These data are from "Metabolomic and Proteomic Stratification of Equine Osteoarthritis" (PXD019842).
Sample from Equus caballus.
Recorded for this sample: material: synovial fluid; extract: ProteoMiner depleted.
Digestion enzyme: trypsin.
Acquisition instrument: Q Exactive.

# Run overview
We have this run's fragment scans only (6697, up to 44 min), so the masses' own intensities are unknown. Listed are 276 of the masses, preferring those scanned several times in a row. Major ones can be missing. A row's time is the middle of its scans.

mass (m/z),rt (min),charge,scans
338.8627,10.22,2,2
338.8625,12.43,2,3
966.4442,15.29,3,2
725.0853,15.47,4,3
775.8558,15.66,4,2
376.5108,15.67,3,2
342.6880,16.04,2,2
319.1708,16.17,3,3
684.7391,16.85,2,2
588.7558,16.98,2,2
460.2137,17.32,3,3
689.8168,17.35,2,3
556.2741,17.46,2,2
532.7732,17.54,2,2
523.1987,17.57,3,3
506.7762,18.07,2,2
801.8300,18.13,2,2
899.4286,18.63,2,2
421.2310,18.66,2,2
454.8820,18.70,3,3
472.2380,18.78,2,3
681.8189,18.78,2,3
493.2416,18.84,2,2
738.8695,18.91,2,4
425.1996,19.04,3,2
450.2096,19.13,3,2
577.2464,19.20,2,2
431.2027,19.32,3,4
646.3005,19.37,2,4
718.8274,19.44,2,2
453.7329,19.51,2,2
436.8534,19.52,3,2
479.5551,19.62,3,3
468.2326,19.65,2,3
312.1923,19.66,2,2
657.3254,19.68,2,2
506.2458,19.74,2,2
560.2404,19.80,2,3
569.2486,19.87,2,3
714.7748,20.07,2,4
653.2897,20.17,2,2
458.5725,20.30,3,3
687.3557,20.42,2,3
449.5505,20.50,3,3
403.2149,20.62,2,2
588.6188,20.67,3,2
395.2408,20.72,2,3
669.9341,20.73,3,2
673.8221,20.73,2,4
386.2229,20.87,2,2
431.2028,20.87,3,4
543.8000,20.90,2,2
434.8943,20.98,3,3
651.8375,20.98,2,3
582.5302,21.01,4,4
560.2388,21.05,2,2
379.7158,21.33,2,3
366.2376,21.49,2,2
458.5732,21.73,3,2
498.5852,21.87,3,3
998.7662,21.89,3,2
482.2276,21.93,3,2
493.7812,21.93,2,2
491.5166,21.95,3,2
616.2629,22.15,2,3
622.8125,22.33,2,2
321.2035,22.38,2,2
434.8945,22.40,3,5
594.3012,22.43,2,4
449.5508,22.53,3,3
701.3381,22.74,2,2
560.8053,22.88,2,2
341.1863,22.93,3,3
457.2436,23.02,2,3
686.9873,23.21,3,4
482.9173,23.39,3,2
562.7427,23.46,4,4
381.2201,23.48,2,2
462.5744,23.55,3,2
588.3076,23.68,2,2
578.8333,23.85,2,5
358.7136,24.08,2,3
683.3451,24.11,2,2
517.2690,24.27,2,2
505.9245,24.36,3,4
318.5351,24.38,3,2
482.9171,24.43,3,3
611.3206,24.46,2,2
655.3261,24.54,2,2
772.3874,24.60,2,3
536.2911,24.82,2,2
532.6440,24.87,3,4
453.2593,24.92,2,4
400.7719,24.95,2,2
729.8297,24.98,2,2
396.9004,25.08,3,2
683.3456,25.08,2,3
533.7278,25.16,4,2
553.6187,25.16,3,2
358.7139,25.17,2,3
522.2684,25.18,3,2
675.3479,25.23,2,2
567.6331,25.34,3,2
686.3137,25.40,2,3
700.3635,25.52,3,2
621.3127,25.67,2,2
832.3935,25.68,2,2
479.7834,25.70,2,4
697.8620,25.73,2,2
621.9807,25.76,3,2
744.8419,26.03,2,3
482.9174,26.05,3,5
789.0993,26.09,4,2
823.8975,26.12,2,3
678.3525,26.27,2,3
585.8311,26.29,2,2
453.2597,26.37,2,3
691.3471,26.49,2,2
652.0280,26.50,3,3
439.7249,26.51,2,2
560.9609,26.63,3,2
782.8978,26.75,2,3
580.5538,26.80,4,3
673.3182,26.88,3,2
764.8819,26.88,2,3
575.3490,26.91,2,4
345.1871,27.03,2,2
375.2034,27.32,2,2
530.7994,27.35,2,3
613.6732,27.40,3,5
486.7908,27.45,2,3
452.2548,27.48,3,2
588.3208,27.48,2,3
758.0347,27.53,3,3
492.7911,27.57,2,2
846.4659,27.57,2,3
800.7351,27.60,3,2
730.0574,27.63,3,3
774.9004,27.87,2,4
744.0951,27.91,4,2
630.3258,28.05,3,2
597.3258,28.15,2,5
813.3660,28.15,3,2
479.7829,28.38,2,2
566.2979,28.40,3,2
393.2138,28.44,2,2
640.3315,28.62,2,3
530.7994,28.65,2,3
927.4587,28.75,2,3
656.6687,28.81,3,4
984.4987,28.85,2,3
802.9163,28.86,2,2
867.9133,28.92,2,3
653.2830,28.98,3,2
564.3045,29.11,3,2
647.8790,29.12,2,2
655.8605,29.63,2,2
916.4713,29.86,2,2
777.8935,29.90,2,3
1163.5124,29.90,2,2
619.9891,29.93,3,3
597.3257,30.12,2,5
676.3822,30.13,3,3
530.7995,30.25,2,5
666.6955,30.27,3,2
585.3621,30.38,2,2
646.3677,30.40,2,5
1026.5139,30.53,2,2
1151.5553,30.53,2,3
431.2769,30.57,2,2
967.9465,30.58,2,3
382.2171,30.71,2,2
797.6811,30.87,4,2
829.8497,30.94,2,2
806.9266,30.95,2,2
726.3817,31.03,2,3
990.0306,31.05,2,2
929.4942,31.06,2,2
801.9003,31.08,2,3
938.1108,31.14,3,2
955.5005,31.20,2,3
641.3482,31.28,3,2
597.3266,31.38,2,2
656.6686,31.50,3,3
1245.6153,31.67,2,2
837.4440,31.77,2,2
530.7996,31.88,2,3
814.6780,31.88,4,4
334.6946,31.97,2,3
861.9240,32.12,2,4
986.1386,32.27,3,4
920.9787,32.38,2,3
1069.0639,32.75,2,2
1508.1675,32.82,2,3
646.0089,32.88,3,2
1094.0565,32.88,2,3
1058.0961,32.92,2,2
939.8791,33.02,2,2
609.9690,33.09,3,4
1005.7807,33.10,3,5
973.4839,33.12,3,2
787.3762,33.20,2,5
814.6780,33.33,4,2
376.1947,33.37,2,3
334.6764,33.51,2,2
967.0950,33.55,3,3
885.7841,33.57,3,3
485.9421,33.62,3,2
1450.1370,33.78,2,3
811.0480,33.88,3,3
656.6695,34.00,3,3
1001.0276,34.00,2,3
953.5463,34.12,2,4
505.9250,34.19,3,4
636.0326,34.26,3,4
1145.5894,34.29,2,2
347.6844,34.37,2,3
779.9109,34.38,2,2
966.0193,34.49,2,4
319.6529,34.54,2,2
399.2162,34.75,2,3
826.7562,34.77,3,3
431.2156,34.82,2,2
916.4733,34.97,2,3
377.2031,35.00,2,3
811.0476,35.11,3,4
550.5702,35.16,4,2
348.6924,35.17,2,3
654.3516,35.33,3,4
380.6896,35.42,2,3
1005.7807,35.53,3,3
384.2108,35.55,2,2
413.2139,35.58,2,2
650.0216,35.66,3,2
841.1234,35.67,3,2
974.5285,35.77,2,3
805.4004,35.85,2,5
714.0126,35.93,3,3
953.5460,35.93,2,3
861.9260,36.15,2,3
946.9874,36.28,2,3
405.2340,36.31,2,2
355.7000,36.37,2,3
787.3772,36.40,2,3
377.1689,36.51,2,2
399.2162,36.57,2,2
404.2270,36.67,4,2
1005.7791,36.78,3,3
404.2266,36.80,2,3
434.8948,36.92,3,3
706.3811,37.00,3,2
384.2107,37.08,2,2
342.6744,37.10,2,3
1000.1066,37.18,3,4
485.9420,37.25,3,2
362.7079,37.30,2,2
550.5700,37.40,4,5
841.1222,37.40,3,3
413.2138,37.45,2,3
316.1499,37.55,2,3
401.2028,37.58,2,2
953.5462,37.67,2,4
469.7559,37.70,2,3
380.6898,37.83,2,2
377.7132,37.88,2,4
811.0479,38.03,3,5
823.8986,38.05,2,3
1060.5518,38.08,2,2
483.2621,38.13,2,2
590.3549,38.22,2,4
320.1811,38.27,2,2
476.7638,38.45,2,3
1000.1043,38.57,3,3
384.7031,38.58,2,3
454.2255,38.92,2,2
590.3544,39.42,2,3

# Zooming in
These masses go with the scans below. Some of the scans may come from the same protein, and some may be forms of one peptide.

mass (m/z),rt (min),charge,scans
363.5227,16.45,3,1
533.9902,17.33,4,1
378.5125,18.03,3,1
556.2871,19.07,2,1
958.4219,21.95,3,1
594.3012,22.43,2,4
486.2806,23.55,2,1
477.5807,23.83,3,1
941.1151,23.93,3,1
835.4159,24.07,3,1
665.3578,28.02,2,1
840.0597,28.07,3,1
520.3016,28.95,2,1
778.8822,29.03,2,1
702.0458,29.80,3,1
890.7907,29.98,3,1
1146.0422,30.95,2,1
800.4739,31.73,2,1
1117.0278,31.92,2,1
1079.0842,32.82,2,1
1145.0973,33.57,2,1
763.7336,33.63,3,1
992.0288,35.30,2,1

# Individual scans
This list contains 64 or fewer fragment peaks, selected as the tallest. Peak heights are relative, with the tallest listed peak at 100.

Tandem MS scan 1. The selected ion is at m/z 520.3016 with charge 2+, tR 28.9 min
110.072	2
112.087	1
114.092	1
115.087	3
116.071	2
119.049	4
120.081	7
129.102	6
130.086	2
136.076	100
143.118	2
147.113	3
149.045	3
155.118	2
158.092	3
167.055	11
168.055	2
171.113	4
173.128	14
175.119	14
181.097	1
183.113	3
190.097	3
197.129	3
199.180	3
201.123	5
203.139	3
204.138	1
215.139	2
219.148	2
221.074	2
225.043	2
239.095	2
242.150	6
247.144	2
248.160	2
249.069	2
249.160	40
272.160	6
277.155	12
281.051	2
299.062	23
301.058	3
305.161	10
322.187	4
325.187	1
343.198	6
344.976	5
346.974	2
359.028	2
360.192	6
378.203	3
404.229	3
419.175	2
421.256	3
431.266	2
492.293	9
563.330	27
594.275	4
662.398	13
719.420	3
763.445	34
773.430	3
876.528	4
Fragment matches: y1+ 175.119; y2+ 322.187; y3+ 421.256; y4+ 492.293; y5+ 563.330; y6+ 662.398; y7+ 763.445; y8+ 876.528; b2+ 277.155; b3+ 378.203; y1-NH3+ 158.092; y2-NH3+ 305.161; y3-NH3+ 404.229; b3-H2O+ 360.192; a2+ 249.160; internal-VA-CO 143.118; internal-VA 171.113; internal-TV-CO 173.128; internal-TV-H2O 183.113; internal-LT-H2O 197.129; internal-TV 201.123; internal-LT 215.139; internal-VF-CO 219.148; internal-VAA 242.150; internal-VF 247.144; internal-TVA 272.160; internal-TVAA 343.198; immonium R-NH3 112.087; immonium F 120.081; immonium Y 136.076
Candidates:
1) YLTVAAVFR	0.99
Protein: Tubulin beta chain (TUBB, A0A3Q2HLJ4)

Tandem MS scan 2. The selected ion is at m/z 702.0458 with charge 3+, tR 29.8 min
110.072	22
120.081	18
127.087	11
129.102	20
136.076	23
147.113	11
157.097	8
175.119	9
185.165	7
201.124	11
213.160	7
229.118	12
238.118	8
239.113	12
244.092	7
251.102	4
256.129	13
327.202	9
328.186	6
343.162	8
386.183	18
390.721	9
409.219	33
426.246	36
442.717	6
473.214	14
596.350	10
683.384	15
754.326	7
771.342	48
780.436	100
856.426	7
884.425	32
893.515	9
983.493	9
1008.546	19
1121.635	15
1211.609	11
Fragment matches: y1+ 175.119; y4+ 426.246; y6+ 596.350; y7+ 683.384; y8+ 780.436; y8++ 390.721; y9+ 893.515; y10+ 1008.546; y11+ 1121.635; b2+ 239.113; b3+ 386.183; b4+ 473.214; b7+ 771.342; b8+ 884.425; b8++ 442.717; b9+ 983.493; b11+ 1211.609; y4-NH3+ 409.219; a8+ 856.426; internal-IV-CO 185.165; internal-LD-CO 201.124; internal-IV 213.160; internal-LD 229.118; internal-PSA-H2O 238.118; internal-PSA 256.129; internal-NIV 327.202; internal-VLD 328.186; immonium H 110.072; immonium F 120.081
Candidates:
1) THFSPSNIVLDLPSAVPGPR	0.99
Protein: Sulfhydryl oxidase (QSOX1, A0A9L0S1K0)

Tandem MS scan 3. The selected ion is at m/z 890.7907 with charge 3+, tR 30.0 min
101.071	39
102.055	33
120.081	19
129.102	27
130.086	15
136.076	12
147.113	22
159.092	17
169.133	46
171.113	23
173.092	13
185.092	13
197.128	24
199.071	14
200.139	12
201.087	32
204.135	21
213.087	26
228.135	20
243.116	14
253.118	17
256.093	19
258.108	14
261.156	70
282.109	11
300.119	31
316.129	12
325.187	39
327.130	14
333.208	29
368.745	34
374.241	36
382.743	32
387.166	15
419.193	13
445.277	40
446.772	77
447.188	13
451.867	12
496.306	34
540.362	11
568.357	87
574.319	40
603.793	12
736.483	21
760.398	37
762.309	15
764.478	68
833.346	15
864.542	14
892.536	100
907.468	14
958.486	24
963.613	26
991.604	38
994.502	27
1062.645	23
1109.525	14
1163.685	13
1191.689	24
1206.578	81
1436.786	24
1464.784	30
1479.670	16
Fragment matches: y1+ 147.113; y2+ 204.135; y3+ 261.156; y4+ 374.241; y5+ 445.277; y6+ 574.319; y7+ 760.398; y8+ 907.468; y9+ 994.502; y10+ 1109.525; y11+ 1206.578; y11++ 603.793; y14+ 1479.670; b5+ 568.357; b6++ 333.208; b7+ 764.478; b7++ 382.743; b8+ 892.536; b8++ 446.772; b9+ 991.604; b9++ 496.306; b10+ 1062.645; b11+ 1191.689; b14+ 1464.784; y1-H2O+ 129.102; y1-NH3+ 130.086; a5+ 540.362; a7+ 736.483; a8+ 864.542; a9+ 963.613; a11+ 1163.685; a14+ 1436.786; internal-PV-CO 169.133; internal-VA 171.113; internal-AE-CO 173.092; internal-PD-CO 185.092; internal-PV 197.128; internal-VQ-CO 200.139; internal-AE 201.087; internal-PD 213.087; internal-VQ 228.135; internal-AEG 258.108; internal-PDS-H2O 282.109; internal-PDS 300.119; internal-WE 316.129; internal-QPV 325.187; internal-WEA 387.166; internal-PDSF 447.188; internal-PDSFWE 762.309; immonium Q 101.071; immonium E 102.055; immonium F 120.081; immonium W 159.092
Candidates:
1) VLRAQPVQVAEGSEPDSFWEALGGK	0.99
Protein: Gelsolin (GSN, Q28372)

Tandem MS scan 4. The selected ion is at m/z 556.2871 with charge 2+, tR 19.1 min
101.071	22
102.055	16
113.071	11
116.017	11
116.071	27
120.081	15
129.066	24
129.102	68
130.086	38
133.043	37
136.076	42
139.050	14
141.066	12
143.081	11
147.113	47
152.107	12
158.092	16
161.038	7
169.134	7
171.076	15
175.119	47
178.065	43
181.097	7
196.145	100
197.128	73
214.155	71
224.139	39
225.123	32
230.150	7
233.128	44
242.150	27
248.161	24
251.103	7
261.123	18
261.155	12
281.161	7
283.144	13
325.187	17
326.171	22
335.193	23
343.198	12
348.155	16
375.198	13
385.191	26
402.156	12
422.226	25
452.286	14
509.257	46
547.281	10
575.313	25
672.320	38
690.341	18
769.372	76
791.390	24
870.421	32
Fragment matches: y1+ 147.113; y2+ 248.161; y3+ 335.193; y4+ 422.226; y5+ 509.257; y6+ 672.320; y7+ 769.372; y7++ 385.191; y8+ 870.421; b2+ 242.150; b3+ 343.198; b6+ 690.341; y1-H2O+ 129.102; y1-NH3+ 130.086; y2-H2O+ 230.150; b2-H2O+ 224.139; b2-NH3+ 225.123; b3-H2O+ 325.187; b3-NH3+ 326.171; a1+ 101.071; a2+ 214.155; parent-H2O++ 547.281; internal-PY-CO 233.128; internal-YS 251.103; internal-PY 261.123; internal-PYS 348.155; immonium Y 136.076
Candidates:
1) QLTPYSSSTK	0.99
Protein: Prothrombin (F2, F7BFJ1)

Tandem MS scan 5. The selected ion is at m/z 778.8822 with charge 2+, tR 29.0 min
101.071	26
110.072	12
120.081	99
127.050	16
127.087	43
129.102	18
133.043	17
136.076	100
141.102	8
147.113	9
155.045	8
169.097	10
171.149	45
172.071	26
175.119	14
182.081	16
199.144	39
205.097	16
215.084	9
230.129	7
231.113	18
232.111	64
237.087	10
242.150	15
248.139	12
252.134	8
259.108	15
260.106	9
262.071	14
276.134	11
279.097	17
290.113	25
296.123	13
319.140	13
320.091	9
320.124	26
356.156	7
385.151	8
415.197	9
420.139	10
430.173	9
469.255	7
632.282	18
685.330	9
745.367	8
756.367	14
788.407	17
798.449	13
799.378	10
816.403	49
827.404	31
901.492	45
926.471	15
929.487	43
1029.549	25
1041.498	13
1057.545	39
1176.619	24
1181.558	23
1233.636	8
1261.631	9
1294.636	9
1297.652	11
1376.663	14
Fragment matches: y1+ 182.081; y2+ 296.123; y11+ 1297.652; b2+ 260.106; b5+ 632.282; b6+ 745.367; b7+ 816.403; b8+ 929.487; b9+ 1057.545; b11+ 1261.631; y2-NH3+ 279.097; b7-NH3+ 799.378; a1+ 133.043; a2+ 232.111; a7+ 788.407; a8+ 901.492; a9+ 1029.549; a11+ 1233.636; internal-FGN 319.140; immonium Q 101.071; immonium F 120.081; immonium Y 136.076
Candidates:
1) C[+57.0215]VTDRLAIQFGNY	0.99
Protein: Biglycan (BGN, O46403)

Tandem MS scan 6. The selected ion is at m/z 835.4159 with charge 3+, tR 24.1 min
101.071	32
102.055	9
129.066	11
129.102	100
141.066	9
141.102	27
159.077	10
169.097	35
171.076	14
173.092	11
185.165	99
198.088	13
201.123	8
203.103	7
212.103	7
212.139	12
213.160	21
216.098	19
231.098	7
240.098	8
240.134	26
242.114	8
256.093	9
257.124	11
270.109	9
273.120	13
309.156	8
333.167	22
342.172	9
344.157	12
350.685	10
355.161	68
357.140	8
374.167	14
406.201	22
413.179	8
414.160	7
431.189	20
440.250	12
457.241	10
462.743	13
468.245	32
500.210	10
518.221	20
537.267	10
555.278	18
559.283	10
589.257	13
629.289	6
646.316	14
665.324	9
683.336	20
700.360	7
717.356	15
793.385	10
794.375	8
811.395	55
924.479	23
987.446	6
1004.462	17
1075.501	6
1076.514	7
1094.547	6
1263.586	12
Fragment matches: y5+ 559.283; y19++ 1094.547; b2+ 129.066; b14++ 717.356; y2-H2O+ 257.124; b3-H2O+ 212.103; b13-NH3++ 665.324; a2+ 101.071
Candidates:
1) AGTSPGTPNRIFFSDIHFGNIQQ	0.55
Protein: Prolow-density lipoprotein receptor-related protein 1 (LRP1, F6PMY4), if the peptide is right

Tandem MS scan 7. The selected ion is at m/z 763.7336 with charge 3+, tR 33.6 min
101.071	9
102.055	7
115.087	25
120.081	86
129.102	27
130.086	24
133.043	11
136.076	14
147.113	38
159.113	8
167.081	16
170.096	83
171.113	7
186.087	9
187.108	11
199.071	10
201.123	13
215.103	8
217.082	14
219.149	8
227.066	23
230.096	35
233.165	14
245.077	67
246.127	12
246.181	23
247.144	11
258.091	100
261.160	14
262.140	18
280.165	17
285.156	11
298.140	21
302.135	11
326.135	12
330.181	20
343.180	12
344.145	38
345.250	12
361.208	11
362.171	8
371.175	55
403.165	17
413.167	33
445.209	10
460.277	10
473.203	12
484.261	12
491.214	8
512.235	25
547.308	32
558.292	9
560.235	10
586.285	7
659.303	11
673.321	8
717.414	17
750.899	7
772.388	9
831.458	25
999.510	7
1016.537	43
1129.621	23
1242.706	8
Fragment matches: y1+ 147.113; y2+ 246.181; y3+ 345.250; y4+ 460.277; y5+ 547.308; y7+ 717.414; y8+ 831.458; y10+ 1016.537; y11+ 1129.621; y12+ 1242.706; b2+ 245.077; b3+ 344.145; b4+ 491.214; y1-H2O+ 129.102; y1-NH3+ 130.086; y10-NH3+ 999.510; b2-H2O+ 227.066; b3-H2O+ 326.135; b4-H2O+ 473.203; b5-H2O+ 586.285; b6-H2O+ 673.321; b7-H2O+ 772.388; a1+ 102.055; a2+ 217.082; internal-SV-CO 159.113; internal-LG 171.113; internal-GQ 186.087; internal-SV 187.108; internal-LS 201.123; internal-DV 215.103; internal-VF-CO 219.149; internal-PC[+57.0215]-CO 230.096; internal-FL-CO 233.165; internal-VF 247.144; internal-PC[+57.0215] 258.091; internal-FL 261.160; internal-NGI 285.156; internal-SDV 302.135; internal-DVF 362.171; internal-PC[+57.0215]I 371.175; internal-PC[+57.0215]IL 484.261; immonium Q 101.071; immonium F 120.081; immonium C(cam) 133.043
Candidates:
1) EDVFLSVPC[+57.0215]ILGQNGISDVVK	0.99
Protein: L-lactate dehydrogenase (LDHA, A0A9L0S7B8)

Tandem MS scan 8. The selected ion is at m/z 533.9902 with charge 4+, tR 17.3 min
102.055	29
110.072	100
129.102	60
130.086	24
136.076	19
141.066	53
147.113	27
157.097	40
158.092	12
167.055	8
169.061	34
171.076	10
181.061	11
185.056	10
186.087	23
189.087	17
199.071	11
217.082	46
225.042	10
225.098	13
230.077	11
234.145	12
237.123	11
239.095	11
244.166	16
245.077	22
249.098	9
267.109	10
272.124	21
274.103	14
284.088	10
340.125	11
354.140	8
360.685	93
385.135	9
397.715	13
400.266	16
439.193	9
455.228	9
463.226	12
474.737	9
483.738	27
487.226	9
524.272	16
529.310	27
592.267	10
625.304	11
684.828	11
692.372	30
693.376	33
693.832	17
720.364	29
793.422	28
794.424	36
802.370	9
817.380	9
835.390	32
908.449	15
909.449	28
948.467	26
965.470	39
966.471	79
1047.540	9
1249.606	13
Fragment matches: y1+ 147.113; y2+ 234.145; y6+ 720.364; y6++ 360.685; y7+ 835.390; y8+ 948.467; y8++ 474.737; y9+ 1047.540; y9++ 524.272; y11+ 1249.606; y11++ 625.304; y12++ 693.832; b2+ 186.087; y1-H2O+ 129.102; y1-NH3+ 130.086; y7-H2O+ 817.380; y12-H2O++ 684.828; b2-NH3+ 169.061; b3-NH3+ 284.088; a2+ 158.092; internal-HSD 340.125; internal-SEH 354.140; internal-HSDV 439.193; internal-SREN 487.226; immonium E 102.055; immonium H 110.072
Candidates:
1) ANDETSEHSDVIDSRENSK	0.99
Protein: Secreted phosphoprotein 1 (SPP1, F7AYC1)
Another precursor seems to contribute: VGDTYERPK, 2+, precursor 532.77. Ions: b2+ 157.097; y2+ 244.166; b3+ 272.124; y3+ 400.266; y4+ 529.310; y5+ 692.372; y6+ 793.422; y7+ 908.449; y8+ 965.470

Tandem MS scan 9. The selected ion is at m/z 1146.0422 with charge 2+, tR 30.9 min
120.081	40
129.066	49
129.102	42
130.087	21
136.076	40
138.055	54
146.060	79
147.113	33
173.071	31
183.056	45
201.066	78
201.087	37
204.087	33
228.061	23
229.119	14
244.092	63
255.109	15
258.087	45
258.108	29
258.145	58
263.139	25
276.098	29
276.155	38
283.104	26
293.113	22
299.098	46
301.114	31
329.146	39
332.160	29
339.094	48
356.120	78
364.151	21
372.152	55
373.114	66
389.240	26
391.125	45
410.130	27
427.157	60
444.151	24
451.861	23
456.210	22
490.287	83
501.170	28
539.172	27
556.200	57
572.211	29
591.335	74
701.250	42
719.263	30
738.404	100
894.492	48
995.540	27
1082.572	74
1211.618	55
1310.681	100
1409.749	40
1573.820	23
Fragment matches: y1+ 147.113; y2+ 276.155; y3+ 389.240; y4+ 490.287; y5+ 591.335; y6+ 738.404; y8+ 894.492; y9+ 995.540; y10+ 1082.572; y11+ 1211.618; y12+ 1310.681; y13+ 1409.749; b2+ 276.098; b3+ 391.125; b7+ 719.263; y1-H2O+ 129.102; y1-NH3+ 130.087; y2-H2O+ 258.145; b2-H2O+ 258.087; b3-H2O+ 373.114; b4-H2O+ 444.151; b5-H2O+ 501.170; b6-H2O+ 572.211; b7-H2O+ 701.250; internal-AG 129.066; internal-AE 201.087; internal-VE 229.119; internal-GDA 244.092; internal-GAE 258.108; internal-YV 263.139; internal-EY 293.113; internal-GDAG 301.114; internal-AGAE 329.146; internal-AEY 364.151; immonium F 120.081; immonium Y 136.076
Candidates:
1) W[+31.9898]GDAGAEYVVESTGVFTTLEK	0.85
Protein: Glyceraldehyde-3-phosphate dehydrogenase (GAPDH, A0A9L0SCR2)

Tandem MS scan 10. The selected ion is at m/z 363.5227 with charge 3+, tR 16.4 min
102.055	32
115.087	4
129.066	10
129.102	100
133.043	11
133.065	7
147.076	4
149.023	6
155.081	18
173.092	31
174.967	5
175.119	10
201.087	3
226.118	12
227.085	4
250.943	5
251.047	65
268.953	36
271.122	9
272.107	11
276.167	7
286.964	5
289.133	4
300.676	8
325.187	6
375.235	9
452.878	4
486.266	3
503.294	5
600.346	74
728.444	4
Fragment matches: y1+ 175.119; y2+ 276.167; y3+ 375.235; y4+ 503.294; y5+ 600.346; y5++ 300.676; y6+ 728.444; b2+ 201.087; y4-NH3+ 486.266; a2+ 173.092; internal-PQV 325.187; immonium E 102.055; immonium C(cam) 133.043
Candidates:
1) AEC[+57.0215]KPQVTR	0.99
Protein: Vitronectin (VTN, F6V881)

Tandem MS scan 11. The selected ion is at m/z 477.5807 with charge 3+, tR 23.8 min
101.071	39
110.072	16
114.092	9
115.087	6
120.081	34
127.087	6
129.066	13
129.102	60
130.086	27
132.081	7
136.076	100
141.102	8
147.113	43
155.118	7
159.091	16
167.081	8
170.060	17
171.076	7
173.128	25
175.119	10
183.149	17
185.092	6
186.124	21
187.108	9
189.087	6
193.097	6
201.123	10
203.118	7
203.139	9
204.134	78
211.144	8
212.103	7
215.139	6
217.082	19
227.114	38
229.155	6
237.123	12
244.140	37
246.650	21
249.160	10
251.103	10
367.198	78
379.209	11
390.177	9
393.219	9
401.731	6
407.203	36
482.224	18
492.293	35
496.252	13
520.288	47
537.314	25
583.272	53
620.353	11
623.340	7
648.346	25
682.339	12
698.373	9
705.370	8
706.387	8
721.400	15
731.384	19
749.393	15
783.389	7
Fragment matches: y1+ 147.113; y2+ 204.134; y3+ 367.198; y4+ 482.224; y5+ 583.272; y6+ 682.339; y7+ 783.389; b2+ 244.140; b3+ 407.203; b4+ 520.288; b5+ 648.346; b6+ 749.393; y1-H2O+ 129.102; y1-NH3+ 130.086; y2-H2O+ 186.124; y2-NH3+ 187.108; b2-NH3+ 227.114; b3-NH3+ 390.177; b6-H2O+ 731.384; a3+ 379.209; a4+ 492.293; a5+ 620.353; a6+ 721.400; internal-TV-CO 173.128; internal-TD-CO 189.087; internal-TV 201.123; internal-TD 217.082; immonium Q 101.071; immonium Y 136.076
Candidates:
1) SRYLQTVTDYGK	0.99
Protein: Apolipoprotein A-II (APOA2, P83704)

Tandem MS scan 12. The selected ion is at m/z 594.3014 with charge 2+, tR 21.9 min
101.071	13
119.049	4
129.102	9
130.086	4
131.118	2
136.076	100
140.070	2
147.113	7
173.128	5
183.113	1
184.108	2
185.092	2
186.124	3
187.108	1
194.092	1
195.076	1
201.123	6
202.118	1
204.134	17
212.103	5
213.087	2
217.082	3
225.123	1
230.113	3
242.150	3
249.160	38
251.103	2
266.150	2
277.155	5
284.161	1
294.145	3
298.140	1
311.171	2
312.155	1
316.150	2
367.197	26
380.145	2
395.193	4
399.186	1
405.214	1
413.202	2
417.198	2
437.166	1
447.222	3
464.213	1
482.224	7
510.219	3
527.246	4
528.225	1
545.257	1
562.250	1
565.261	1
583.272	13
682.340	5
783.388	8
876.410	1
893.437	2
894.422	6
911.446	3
Relative to scan 11, this peptide measures about 243.13 Da lighter. Recurring here: that scan's y1+, y2+, y3+, y4+, y5+, y6+ and y7+. Moved by the same mass: scan 11's b4+ to 277.155 (b2+ here), b5+ to 405.214 (b3+ here).
Fragment matches: y1+ 147.113; y2+ 204.134; y3+ 367.197; y4+ 482.224; y5+ 583.272; y6+ 682.340; y7+ 783.388; y8+ 911.446; b2+ 277.155; b3+ 405.214; y1-H2O+ 129.102; y1-NH3+ 130.086; y2-H2O+ 186.124; y2-NH3+ 187.108; y4-H2O+ 464.213; y5-H2O+ 565.261; y8-H2O+ 893.437; y8-NH3+ 894.422; y8-H2O++ 447.222; a2+ 249.160; internal-TV-CO 173.128; internal-TV-H2O 183.113; internal-TV 201.123; internal-QT-CO 202.118; internal-QT-H2O 212.103; internal-TD 217.082; internal-QT 230.113; internal-LQ 242.150; internal-VTD-H2O 298.140; internal-VTD 316.150; internal-TDY 380.145; internal-TVTD 417.198; internal-TDYG 437.166; immonium Q 101.071; immonium Y 136.076
Candidates:
1) YLQTVTDYGK	0.99
Protein: Apolipoprotein A-II (APOA2, P83704)

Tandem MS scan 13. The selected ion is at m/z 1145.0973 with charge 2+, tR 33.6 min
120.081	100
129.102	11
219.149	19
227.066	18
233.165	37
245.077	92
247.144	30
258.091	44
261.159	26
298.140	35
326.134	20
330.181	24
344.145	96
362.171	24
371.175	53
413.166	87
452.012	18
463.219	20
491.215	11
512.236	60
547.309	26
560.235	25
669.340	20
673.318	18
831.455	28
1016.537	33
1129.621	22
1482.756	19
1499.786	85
The same neutral mass as scan 7, in a different charge state and at about the same time. Recurring here: that scan's b2+, b3+, b4+, y5+, y8+, y10+ and y11+.
Fragment matches: y5+ 547.309; y8+ 831.455; y10+ 1016.537; y11+ 1129.621; y14+ 1499.786; b2+ 245.077; b3+ 344.145; b4+ 491.215; y1-H2O+ 129.102; y14-NH3+ 1482.756; b2-H2O+ 227.066; b3-H2O+ 326.134; b6-H2O+ 673.318; a4+ 463.219; internal-VF-CO 219.149; internal-FL-CO 233.165; internal-VF 247.144; internal-PC[+57.0215] 258.091; internal-FL 261.159; internal-DVF 362.171; internal-PC[+57.0215]I 371.175; internal-PC[+57.0215]ILGQ 669.340; immonium F 120.081
Candidates:
1) EDVFLSVPC[+57.0215]ILGQNGISDVVK	0.90
Protein: L-lactate dehydrogenase (LDHA, A0A9L0S7B8)

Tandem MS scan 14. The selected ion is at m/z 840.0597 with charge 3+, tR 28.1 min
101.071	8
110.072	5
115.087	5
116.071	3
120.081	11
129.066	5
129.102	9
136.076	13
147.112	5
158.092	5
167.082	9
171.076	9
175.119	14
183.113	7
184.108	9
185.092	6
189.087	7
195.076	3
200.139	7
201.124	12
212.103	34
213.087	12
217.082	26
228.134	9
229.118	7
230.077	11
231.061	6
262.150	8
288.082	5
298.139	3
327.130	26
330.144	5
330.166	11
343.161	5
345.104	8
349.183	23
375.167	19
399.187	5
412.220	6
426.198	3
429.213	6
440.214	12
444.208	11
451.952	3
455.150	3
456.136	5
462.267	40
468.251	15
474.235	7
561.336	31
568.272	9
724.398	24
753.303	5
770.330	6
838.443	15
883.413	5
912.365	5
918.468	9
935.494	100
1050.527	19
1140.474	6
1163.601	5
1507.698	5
Fragment matches: y1+ 175.119; y2+ 262.150; y3+ 349.183; y4+ 462.267; y5+ 561.336; y6+ 724.398; y7+ 838.443; y8+ 935.494; y8++ 468.251; y9+ 1050.527; y10+ 1163.601; y14+ 1507.698; b2+ 217.082; b3+ 330.166; b4+ 444.208; b7+ 770.330; b8+ 883.413; y1-NH3+ 158.092; y8-NH3+ 918.468; b4-H2O+ 426.198; b7-NH3+ 753.303; a2+ 189.087; internal-LS-H2O 183.113; internal-NP-CO 184.108; internal-PD-CO 185.092; internal-LN-CO 200.139; internal-LS 201.124; internal-NP 212.103; internal-PD 213.087; internal-LN 228.134; internal-DL 229.118; internal-DN 230.077; internal-DD 231.061; internal-GDD 288.082; internal-NPD 327.130; internal-DLN 343.161; internal-GGDD 345.104; internal-PNY 375.167; internal-DLNP 440.214; internal-PNYV 474.235; internal-PDNLQ 568.272; immonium Q 101.071; immonium Y 136.076
Candidates:
1) TDLNPDNLQGGDDLDPNYVLSSR	0.99
Protein: Creatine kinase B-type (CKB, A0A9L0S9S1)

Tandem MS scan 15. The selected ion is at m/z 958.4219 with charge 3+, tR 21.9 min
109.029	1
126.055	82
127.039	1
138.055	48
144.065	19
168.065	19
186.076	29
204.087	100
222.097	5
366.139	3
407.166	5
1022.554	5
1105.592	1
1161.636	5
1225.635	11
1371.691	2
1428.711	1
Fragment matches: no assignments
Candidates: unidentified

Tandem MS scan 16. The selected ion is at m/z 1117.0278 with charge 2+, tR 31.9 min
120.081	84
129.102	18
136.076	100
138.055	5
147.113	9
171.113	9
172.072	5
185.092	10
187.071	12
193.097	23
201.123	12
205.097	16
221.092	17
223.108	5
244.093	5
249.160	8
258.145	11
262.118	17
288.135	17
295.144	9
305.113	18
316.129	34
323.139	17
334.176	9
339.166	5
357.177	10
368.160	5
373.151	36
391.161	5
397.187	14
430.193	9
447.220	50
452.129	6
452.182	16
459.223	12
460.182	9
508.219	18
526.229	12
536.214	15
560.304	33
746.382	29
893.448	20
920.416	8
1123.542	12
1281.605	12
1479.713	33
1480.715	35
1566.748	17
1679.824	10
Fragment matches: y1+ 147.113; y4+ 447.220; y5+ 560.304; y6+ 746.382; y7+ 893.448; y9+ 1123.542; y11+ 1281.605; y13+ 1479.713; y14+ 1566.748; y15+ 1679.824; b2+ 187.071; b4+ 391.161; y1-H2O+ 129.102; y2-H2O+ 258.145; y4-NH3+ 430.193; b3-H2O+ 316.129; b4-H2O+ 373.151; b5-H2O+ 536.214; internal-LG 171.113; internal-GN 172.072; internal-SP 185.092; internal-GY-CO 193.097; internal-LS 201.123; internal-GF 205.097; internal-GY 221.092; internal-NE 244.093; internal-GFG 262.118; internal-GYL 334.176; internal-PTGT 357.177; internal-FGY 368.160; immonium F 120.081; immonium Y 136.076; y13+ 13C 1480.715
Candidates:
1) EGFGYLSPTGTTEFWLGNEK	0.99
Protein: Fibrinogen gamma chain (FGG, F6W2Y1)

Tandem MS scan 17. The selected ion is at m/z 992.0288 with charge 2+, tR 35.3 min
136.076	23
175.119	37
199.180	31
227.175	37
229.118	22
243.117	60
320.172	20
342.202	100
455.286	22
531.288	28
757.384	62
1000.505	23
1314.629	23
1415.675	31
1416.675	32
Fragment matches: y1+ 175.119; y5+ 531.288; y7+ 757.384; y11+ 1314.629; y12+ 1415.675; b2+ 227.175; b3+ 342.202; b4+ 455.286; a2+ 199.180; internal-LD 229.118; y12+ 13C 1416.675
Candidates:
1) LLDLITWELEPEGALDR	0.99
Protein: Dickkopf-related protein 3 (DKK3, F6WE78)

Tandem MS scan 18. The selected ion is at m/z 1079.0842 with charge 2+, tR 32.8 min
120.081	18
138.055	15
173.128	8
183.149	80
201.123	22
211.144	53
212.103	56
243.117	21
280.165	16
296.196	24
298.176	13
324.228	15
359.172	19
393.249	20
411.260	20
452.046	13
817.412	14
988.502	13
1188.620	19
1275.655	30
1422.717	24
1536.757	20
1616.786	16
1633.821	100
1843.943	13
Fragment matches: y8+ 988.502; y10+ 1188.620; y11+ 1275.655; y12+ 1422.717; y13+ 1536.757; y14+ 1633.821; y14++ 817.412; y16+ 1843.943; b2+ 201.123; b4+ 411.260; y14-NH3+ 1616.786; b3-H2O+ 296.196; b4-H2O+ 393.249; a2+ 173.128; internal-LP-CO 183.149; internal-LP 211.144; internal-PN 212.103; internal-SLP-H2O 280.165; internal-SLP 298.176; internal-LPL 324.228; internal-PNF 359.172; immonium F 120.081
Candidates:
1) ISLPLPNFSSLNLRETNLE	0.99
Protein: Vimentin (VIM, F7B5C4)

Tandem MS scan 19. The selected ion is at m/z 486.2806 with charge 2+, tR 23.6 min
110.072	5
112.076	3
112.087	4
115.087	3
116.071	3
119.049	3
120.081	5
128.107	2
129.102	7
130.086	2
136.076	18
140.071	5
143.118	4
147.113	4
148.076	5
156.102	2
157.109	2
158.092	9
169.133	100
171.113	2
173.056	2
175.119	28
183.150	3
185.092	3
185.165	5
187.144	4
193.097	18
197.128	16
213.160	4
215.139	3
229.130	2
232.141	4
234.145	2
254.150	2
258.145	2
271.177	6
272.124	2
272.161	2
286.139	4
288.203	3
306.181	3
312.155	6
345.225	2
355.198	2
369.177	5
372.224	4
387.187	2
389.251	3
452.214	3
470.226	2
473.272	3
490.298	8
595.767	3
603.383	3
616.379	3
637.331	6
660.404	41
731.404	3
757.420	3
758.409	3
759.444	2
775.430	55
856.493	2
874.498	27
Fragment matches: y1+ 175.119; y2+ 288.203; y3+ 389.251; y4+ 490.298; y5+ 603.383; y6+ 660.404; y7+ 775.430; y8+ 874.498; b2+ 197.128; b3+ 312.155; b4+ 369.177; y1-H2O+ 157.109; y1-NH3+ 158.092; y2-NH3+ 271.177; y3-NH3+ 372.224; y4-NH3+ 473.272; y7-H2O+ 757.420; y7-NH3+ 758.409; y8-H2O+ 856.493; a2+ 169.133; internal-GL-CO 143.118; internal-GL 171.113; internal-DG 173.056; internal-LT-CO 187.144; internal-LT 215.139; internal-GLT-H2O 254.150; internal-VDG 272.124; internal-GLT 272.161; internal-DGL 286.139; internal-DGLT 387.187; immonium R-NH3 112.087
Candidates:
1) PVDGLTTLR	0.99
Protein: SMB domain-containing protein (F6VTD3)

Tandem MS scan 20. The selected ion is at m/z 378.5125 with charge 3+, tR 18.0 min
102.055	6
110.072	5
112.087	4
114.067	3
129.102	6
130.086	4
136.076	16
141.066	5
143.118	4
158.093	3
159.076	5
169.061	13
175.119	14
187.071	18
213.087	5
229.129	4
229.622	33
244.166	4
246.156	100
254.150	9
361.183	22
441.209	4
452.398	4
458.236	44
Fragment matches: y1+ 175.119; y2+ 246.156; y3+ 361.183; y4+ 458.236; y4++ 229.622; y1-NH3+ 158.093; y2-NH3+ 229.129; y4-NH3+ 441.209; internal-DA-CO 159.076; internal-DA 187.071; internal-PD 213.087; immonium R-NH3 112.087
Candidates:
1) M[+15.9949]ARDWPDAR	0.90
2) MARDW[+15.9949]PDAR	0.05
Protein: Creatine kinase B-type (CKB, A0A9L0S9S1)

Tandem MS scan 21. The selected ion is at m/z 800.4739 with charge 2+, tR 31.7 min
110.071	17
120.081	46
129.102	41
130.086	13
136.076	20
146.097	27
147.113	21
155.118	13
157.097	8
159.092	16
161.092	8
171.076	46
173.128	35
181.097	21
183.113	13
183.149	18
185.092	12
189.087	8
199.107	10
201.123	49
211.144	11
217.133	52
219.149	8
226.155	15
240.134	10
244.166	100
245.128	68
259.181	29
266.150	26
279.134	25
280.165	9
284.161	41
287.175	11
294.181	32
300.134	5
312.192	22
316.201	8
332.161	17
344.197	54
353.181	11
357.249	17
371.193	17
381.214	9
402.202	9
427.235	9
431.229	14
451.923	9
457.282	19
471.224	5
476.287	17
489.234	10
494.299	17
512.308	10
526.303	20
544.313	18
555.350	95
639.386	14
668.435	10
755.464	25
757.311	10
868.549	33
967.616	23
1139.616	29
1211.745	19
Fragment matches: y1+ 147.113; y2+ 244.166; y3+ 357.249; y5+ 555.350; y6+ 668.435; y7+ 755.464; y8+ 868.549; y9+ 967.616; y11+ 1211.745; b2+ 201.123; y1-H2O+ 129.102; y1-NH3+ 130.086; y2-H2O+ 226.155; b2-H2O+ 183.113; b3-H2O+ 284.161; b4-H2O+ 371.193; a2+ 173.128; internal-IPT-H2O 294.181; internal-IPT 312.192; internal-SPF 332.161; internal-PFV 344.197; internal-SPFV 431.229; internal-PFVL 457.282; internal-PFVLS 544.313; immonium F 120.081
Candidates:
1) LSTSPFVLSIPTLPK	0.99
Protein: Apolipoprotein B (APOB, A0A3Q2HRX3)

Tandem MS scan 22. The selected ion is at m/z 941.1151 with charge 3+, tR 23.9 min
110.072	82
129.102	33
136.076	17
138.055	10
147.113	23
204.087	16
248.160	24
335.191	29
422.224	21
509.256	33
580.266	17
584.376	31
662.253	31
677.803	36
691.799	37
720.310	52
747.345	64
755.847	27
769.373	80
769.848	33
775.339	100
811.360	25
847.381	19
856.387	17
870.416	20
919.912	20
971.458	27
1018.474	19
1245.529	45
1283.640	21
Relative to scan 4, the neutral mass is about 1709.76 Da heavier. The peaks in common include that scan's y1+, y2+, y3+, y4+, y5+, y7+ and y8+.
Fragment matches: y1+ 147.113; y2+ 248.160; y3+ 335.191; y4+ 422.224; y5+ 509.256; y7+ 769.373; y8+ 870.416; y12+ 1283.640; b5+ 662.253; b6+ 775.339; b8+ 971.458; b11+ 1245.529; b12++ 691.799; b13++ 720.310; b14++ 769.848; b17++ 919.912; y1-H2O+ 129.102; b15-H2O++ 811.360; b16-NH3++ 847.381; b19-NH3++ 1018.474; a6+ 747.345; immonium H 110.072; immonium Y 136.076
Candidates:
1) REEC[+57.0215]SIPVC[+57.0215]GGHGVTAQLTPYSSSTK	0.99
Protein: Prothrombin (F2, F7BFJ1)

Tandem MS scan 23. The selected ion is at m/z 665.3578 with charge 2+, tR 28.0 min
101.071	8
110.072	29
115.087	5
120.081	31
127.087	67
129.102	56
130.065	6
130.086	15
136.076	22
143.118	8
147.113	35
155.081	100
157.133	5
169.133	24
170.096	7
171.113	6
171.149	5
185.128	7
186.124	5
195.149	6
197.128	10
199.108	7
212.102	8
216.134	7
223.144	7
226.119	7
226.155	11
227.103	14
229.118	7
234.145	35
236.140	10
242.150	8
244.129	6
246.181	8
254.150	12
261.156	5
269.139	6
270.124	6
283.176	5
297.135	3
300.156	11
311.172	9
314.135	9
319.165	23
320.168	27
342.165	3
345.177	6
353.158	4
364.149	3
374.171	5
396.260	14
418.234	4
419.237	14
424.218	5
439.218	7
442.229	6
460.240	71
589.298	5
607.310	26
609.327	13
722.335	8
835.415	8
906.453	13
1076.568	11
Fragment matches: y1+ 147.113; y2+ 234.145; y4+ 460.240; y5+ 607.310; y6+ 722.335; y7+ 835.415; y8+ 906.453; y10+ 1076.568; b2+ 155.081; b3+ 254.150; b4+ 311.172; y1-H2O+ 129.102; y1-NH3+ 130.086; y2-H2O+ 216.134; y3-H2O+ 345.177; y4-H2O+ 442.229; y5-H2O+ 589.298; y6-NH3++ 353.158; b3-H2O+ 236.140; a2+ 127.087; a3+ 226.155; a4+ 283.176; internal-GL-CO 143.118; internal-LA-CO 157.133; internal-PV-CO 169.133; internal-GL 171.113; internal-LA 185.128; internal-PV 197.128; internal-PE-CO 199.108; internal-PE 227.103; internal-ID 229.118; internal-GLA 242.150; internal-AID 300.156; internal-PES 314.135; internal-FPE 374.171; immonium F 120.081
Candidates:
1) GPVGLAIDFPESK	0.99
Protein: Prolow-density lipoprotein receptor-related protein 1 (LRP1, F6PMY4)

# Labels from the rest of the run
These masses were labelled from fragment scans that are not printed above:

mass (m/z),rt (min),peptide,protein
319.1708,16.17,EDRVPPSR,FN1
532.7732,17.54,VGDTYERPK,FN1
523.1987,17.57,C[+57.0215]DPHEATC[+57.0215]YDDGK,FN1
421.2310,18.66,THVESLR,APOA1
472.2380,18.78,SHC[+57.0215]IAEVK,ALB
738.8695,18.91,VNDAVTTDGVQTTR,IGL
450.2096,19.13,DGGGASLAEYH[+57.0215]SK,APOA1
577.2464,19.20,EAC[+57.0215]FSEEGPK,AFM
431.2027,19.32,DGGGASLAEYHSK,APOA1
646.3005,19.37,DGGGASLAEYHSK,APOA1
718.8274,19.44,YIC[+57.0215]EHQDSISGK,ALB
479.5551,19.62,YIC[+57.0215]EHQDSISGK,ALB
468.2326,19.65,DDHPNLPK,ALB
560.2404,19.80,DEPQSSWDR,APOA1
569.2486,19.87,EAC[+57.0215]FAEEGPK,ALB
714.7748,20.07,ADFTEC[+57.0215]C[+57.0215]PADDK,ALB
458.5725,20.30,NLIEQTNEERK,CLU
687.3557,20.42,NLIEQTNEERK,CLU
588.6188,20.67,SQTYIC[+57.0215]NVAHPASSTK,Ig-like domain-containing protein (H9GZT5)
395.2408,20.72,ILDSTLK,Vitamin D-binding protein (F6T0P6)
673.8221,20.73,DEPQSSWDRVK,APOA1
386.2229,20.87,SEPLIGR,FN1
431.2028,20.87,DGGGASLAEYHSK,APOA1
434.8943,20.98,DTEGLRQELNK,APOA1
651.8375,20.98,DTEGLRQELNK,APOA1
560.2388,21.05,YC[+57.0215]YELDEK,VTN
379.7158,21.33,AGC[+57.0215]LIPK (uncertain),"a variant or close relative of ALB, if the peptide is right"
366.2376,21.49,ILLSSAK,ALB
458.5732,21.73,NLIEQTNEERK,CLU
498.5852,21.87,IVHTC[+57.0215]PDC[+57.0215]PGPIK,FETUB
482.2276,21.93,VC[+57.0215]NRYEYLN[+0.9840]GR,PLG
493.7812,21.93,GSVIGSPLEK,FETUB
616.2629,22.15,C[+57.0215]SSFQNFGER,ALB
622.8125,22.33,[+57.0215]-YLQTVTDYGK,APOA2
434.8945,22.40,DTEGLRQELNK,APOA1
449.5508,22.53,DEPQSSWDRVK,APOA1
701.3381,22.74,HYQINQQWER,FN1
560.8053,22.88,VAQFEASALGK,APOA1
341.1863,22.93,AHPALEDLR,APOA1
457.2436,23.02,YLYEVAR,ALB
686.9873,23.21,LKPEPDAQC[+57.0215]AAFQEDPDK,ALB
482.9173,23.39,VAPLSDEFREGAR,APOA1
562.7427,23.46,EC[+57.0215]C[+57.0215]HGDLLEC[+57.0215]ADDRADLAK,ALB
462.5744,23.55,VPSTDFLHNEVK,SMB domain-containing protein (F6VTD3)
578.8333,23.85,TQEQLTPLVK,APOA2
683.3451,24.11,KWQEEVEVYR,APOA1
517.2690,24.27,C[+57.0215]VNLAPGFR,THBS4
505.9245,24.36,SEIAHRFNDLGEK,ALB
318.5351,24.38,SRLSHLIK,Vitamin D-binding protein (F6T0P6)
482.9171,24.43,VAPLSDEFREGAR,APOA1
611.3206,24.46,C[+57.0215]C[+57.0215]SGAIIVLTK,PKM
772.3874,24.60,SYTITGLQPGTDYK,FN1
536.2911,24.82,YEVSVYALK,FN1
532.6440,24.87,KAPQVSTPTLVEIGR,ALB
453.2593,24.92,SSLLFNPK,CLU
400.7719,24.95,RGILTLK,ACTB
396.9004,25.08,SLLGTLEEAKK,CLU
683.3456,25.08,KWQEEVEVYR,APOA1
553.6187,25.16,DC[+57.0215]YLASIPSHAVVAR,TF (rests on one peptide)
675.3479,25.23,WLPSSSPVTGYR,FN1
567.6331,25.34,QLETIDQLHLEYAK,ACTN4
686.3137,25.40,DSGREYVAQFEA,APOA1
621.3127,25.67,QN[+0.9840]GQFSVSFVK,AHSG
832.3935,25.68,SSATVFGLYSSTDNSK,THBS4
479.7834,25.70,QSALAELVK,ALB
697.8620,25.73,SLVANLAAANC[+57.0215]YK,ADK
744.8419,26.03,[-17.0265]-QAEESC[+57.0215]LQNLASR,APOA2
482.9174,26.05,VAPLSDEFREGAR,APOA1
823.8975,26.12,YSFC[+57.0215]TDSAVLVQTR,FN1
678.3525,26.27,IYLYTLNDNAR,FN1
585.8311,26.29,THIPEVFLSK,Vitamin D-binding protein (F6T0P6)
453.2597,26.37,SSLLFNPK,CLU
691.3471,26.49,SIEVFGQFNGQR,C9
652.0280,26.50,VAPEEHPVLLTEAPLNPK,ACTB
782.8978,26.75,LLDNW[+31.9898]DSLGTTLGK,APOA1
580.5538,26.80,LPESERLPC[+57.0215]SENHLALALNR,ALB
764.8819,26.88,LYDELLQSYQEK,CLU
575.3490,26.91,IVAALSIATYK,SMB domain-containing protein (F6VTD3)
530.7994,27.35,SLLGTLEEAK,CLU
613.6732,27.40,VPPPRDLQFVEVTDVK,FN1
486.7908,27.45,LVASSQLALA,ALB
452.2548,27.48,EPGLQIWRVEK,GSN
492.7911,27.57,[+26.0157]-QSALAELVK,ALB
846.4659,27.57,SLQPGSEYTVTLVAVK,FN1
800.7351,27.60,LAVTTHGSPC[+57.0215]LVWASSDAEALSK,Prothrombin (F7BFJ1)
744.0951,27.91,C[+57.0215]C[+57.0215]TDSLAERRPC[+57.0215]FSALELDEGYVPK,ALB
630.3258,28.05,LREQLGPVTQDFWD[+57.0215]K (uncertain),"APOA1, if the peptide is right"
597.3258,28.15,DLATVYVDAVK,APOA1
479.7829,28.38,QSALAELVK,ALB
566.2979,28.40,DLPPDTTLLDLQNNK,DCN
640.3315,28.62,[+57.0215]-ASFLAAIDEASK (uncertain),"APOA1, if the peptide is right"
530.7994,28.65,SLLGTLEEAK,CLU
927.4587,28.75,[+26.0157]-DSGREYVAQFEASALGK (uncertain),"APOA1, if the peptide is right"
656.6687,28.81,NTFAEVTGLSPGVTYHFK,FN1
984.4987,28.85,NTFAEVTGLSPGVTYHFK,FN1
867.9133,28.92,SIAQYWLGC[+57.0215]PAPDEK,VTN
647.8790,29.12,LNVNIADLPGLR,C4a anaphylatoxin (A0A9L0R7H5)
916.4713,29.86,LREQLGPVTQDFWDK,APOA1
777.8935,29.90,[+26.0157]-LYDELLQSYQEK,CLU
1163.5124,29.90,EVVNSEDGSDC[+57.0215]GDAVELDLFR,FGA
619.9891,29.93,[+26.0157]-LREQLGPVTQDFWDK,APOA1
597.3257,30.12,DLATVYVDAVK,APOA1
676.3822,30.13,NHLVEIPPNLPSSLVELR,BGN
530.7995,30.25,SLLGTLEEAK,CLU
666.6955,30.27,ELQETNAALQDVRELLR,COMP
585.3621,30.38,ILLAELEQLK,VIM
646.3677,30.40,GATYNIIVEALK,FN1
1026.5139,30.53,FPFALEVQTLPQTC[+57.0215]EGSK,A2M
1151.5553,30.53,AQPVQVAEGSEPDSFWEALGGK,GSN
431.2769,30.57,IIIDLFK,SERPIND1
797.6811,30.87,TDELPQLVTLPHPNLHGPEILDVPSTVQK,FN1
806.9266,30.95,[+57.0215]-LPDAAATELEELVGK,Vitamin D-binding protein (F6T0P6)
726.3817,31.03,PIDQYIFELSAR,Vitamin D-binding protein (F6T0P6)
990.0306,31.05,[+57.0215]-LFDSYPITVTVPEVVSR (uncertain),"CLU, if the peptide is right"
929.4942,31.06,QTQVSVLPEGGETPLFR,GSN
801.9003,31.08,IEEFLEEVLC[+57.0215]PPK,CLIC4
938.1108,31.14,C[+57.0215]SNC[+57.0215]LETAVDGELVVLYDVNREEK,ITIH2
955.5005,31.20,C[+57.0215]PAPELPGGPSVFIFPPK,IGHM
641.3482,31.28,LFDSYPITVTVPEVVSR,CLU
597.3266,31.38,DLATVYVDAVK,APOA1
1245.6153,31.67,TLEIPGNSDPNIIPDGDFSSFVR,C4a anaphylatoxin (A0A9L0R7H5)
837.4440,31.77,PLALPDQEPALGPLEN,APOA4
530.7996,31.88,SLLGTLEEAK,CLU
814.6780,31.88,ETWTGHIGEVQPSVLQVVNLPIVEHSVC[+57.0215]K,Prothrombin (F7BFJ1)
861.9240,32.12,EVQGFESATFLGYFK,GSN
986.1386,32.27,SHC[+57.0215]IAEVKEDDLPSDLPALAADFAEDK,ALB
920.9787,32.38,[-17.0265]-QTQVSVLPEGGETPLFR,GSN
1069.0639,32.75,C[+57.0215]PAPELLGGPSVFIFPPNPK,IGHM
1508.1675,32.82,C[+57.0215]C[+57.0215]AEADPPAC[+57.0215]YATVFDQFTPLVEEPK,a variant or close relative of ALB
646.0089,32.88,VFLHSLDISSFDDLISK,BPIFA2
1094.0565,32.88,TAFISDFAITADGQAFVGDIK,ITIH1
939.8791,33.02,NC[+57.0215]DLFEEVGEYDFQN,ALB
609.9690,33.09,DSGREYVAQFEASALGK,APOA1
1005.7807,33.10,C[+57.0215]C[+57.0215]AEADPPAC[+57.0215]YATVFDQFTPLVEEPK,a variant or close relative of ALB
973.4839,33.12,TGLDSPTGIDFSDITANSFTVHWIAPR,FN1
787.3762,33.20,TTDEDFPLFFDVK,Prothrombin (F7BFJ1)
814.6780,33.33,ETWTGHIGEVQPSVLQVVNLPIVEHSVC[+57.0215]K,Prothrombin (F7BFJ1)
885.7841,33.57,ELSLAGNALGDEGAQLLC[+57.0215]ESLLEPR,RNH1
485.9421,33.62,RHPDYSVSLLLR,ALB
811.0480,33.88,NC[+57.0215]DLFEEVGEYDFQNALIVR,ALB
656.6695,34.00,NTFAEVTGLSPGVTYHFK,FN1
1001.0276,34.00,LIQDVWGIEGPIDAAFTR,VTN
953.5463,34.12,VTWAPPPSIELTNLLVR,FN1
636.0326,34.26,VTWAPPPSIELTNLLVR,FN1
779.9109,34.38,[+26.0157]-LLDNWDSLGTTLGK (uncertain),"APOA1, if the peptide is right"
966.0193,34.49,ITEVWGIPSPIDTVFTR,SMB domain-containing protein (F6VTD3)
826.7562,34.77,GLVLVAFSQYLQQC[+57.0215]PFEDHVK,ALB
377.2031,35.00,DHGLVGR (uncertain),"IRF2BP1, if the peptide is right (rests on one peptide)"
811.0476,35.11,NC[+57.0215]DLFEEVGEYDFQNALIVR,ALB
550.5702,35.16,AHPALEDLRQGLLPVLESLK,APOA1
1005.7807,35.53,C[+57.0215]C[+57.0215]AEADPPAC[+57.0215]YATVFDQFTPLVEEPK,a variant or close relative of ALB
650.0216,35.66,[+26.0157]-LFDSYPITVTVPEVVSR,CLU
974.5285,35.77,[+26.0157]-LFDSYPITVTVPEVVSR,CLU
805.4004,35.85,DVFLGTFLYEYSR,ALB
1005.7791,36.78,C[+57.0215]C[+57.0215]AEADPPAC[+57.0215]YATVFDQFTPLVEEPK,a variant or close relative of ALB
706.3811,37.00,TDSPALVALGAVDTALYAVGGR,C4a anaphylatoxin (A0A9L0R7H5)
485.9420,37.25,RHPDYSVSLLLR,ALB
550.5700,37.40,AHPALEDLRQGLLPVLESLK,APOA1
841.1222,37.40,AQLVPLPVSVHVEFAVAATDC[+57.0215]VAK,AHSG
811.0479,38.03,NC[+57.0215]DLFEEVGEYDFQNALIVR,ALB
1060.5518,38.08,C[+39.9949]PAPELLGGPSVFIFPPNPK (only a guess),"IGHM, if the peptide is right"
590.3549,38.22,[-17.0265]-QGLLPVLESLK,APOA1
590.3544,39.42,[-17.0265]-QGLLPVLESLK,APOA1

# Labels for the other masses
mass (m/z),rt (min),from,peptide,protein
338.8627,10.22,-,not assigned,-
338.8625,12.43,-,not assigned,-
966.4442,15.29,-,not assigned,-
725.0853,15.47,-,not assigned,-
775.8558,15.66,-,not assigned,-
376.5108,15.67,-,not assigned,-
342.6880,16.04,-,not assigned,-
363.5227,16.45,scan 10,AEC[+57.0215]KPQVTR,VTN
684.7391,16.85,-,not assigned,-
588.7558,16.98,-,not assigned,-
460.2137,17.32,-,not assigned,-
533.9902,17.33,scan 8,ANDETSEHSDVIDSRENSK,SPP1
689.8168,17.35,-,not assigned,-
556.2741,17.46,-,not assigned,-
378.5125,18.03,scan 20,M[+15.9949]ARDWPDAR (site uncertain),CKB
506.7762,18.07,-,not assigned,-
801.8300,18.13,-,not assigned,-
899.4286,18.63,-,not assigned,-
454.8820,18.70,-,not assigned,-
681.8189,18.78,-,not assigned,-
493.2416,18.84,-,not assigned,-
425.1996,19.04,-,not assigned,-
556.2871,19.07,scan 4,QLTPYSSSTK,Prothrombin (F7BFJ1)
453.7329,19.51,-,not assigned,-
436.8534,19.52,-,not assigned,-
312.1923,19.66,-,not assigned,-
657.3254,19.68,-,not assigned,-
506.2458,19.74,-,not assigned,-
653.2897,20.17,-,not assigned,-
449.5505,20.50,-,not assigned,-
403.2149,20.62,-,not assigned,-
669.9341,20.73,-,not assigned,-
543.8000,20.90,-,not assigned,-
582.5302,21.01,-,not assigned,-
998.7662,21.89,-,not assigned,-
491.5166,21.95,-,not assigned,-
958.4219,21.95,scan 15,not assigned,-
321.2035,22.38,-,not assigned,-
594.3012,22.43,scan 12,YLQTVTDYGK,APOA2
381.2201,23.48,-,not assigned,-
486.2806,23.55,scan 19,PVDGLTTLR,SMB domain-containing protein (F6VTD3)
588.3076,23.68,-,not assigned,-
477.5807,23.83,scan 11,SRYLQTVTDYGK,APOA2
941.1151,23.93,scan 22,REEC[+57.0215]SIPVC[+57.0215]GGHGVTAQLTPYSSSTK,Prothrombin (F7BFJ1)
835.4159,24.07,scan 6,AGTSPGTPNRIFFSDIHFGNIQQ (uncertain),"LRP1, if the peptide is right"
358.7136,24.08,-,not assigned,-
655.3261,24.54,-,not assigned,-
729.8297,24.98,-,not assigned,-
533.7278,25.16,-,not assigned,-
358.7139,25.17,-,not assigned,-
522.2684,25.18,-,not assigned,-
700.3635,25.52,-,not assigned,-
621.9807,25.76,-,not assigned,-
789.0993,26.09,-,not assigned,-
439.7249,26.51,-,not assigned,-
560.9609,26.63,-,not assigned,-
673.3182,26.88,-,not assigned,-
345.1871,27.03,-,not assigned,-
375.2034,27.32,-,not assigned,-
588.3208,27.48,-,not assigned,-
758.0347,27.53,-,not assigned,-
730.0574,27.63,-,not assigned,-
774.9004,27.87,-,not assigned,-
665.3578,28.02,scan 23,GPVGLAIDFPESK,LRP1
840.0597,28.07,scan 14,TDLNPDNLQGGDDLDPNYVLSSR,CKB
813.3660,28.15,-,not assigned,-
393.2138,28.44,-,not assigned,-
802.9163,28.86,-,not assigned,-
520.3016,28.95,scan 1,YLTVAAVFR,TUBB
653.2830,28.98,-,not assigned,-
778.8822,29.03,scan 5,C[+57.0215]VTDRLAIQFGNY,BGN
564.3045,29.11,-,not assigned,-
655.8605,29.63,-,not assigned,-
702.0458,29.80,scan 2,THFSPSNIVLDLPSAVPGPR,QSOX1
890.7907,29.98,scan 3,VLRAQPVQVAEGSEPDSFWEALGGK,GSN
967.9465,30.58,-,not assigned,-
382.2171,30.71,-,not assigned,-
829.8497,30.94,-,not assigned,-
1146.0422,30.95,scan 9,W[+31.9898]GDAGAEYVVESTGVFTTLEK,GAPDH
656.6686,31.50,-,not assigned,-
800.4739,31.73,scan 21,LSTSPFVLSIPTLPK,APOB
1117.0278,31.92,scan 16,EGFGYLSPTGTTEFWLGNEK,FGG
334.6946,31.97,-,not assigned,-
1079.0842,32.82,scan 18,ISLPLPNFSSLNLRETNLE,VIM
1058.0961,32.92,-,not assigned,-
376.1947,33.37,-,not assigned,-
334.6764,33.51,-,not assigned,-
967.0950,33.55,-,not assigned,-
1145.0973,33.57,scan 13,EDVFLSVPC[+57.0215]ILGQNGISDVVK,LDHA
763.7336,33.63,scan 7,EDVFLSVPC[+57.0215]ILGQNGISDVVK,LDHA
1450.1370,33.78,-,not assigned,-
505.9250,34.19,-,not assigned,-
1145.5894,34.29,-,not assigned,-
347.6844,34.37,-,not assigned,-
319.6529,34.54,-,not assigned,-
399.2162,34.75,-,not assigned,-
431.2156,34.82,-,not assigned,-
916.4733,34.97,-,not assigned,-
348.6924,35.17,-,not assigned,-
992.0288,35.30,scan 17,LLDLITWELEPEGALDR,DKK3
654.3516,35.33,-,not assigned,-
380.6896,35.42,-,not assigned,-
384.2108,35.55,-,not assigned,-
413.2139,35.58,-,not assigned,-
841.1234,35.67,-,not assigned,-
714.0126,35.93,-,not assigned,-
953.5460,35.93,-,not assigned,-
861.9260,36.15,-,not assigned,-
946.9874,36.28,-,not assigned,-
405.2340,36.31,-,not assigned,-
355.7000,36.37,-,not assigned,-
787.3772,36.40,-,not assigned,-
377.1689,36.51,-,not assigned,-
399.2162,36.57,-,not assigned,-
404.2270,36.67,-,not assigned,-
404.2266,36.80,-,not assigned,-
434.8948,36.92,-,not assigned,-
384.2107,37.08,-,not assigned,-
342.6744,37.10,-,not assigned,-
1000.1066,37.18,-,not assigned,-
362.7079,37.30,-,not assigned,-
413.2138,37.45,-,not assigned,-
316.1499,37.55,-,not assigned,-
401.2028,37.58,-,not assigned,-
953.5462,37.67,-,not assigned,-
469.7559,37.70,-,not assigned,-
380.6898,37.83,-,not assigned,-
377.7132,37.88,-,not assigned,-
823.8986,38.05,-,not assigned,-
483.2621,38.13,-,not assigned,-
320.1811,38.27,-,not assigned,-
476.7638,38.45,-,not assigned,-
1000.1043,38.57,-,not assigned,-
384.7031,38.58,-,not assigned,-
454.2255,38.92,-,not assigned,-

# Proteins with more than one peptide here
- Scans 4 and 22: 2 peptides of Prothrombin (F2, F7BFJ1). These scans cover residues 179-204 of its 622 residues.
- Scans 11 and 12: 2 peptides of Apolipoprotein A-II (APOA2, P83704). These scans cover residues 12-23 of its 76 residues.
- Scans 14 and 20: 2 peptides of Creatine kinase B-type (CKB, A0A9L0S9S1). These scans cover residues 190-212 and 289-297 of its 463 residues.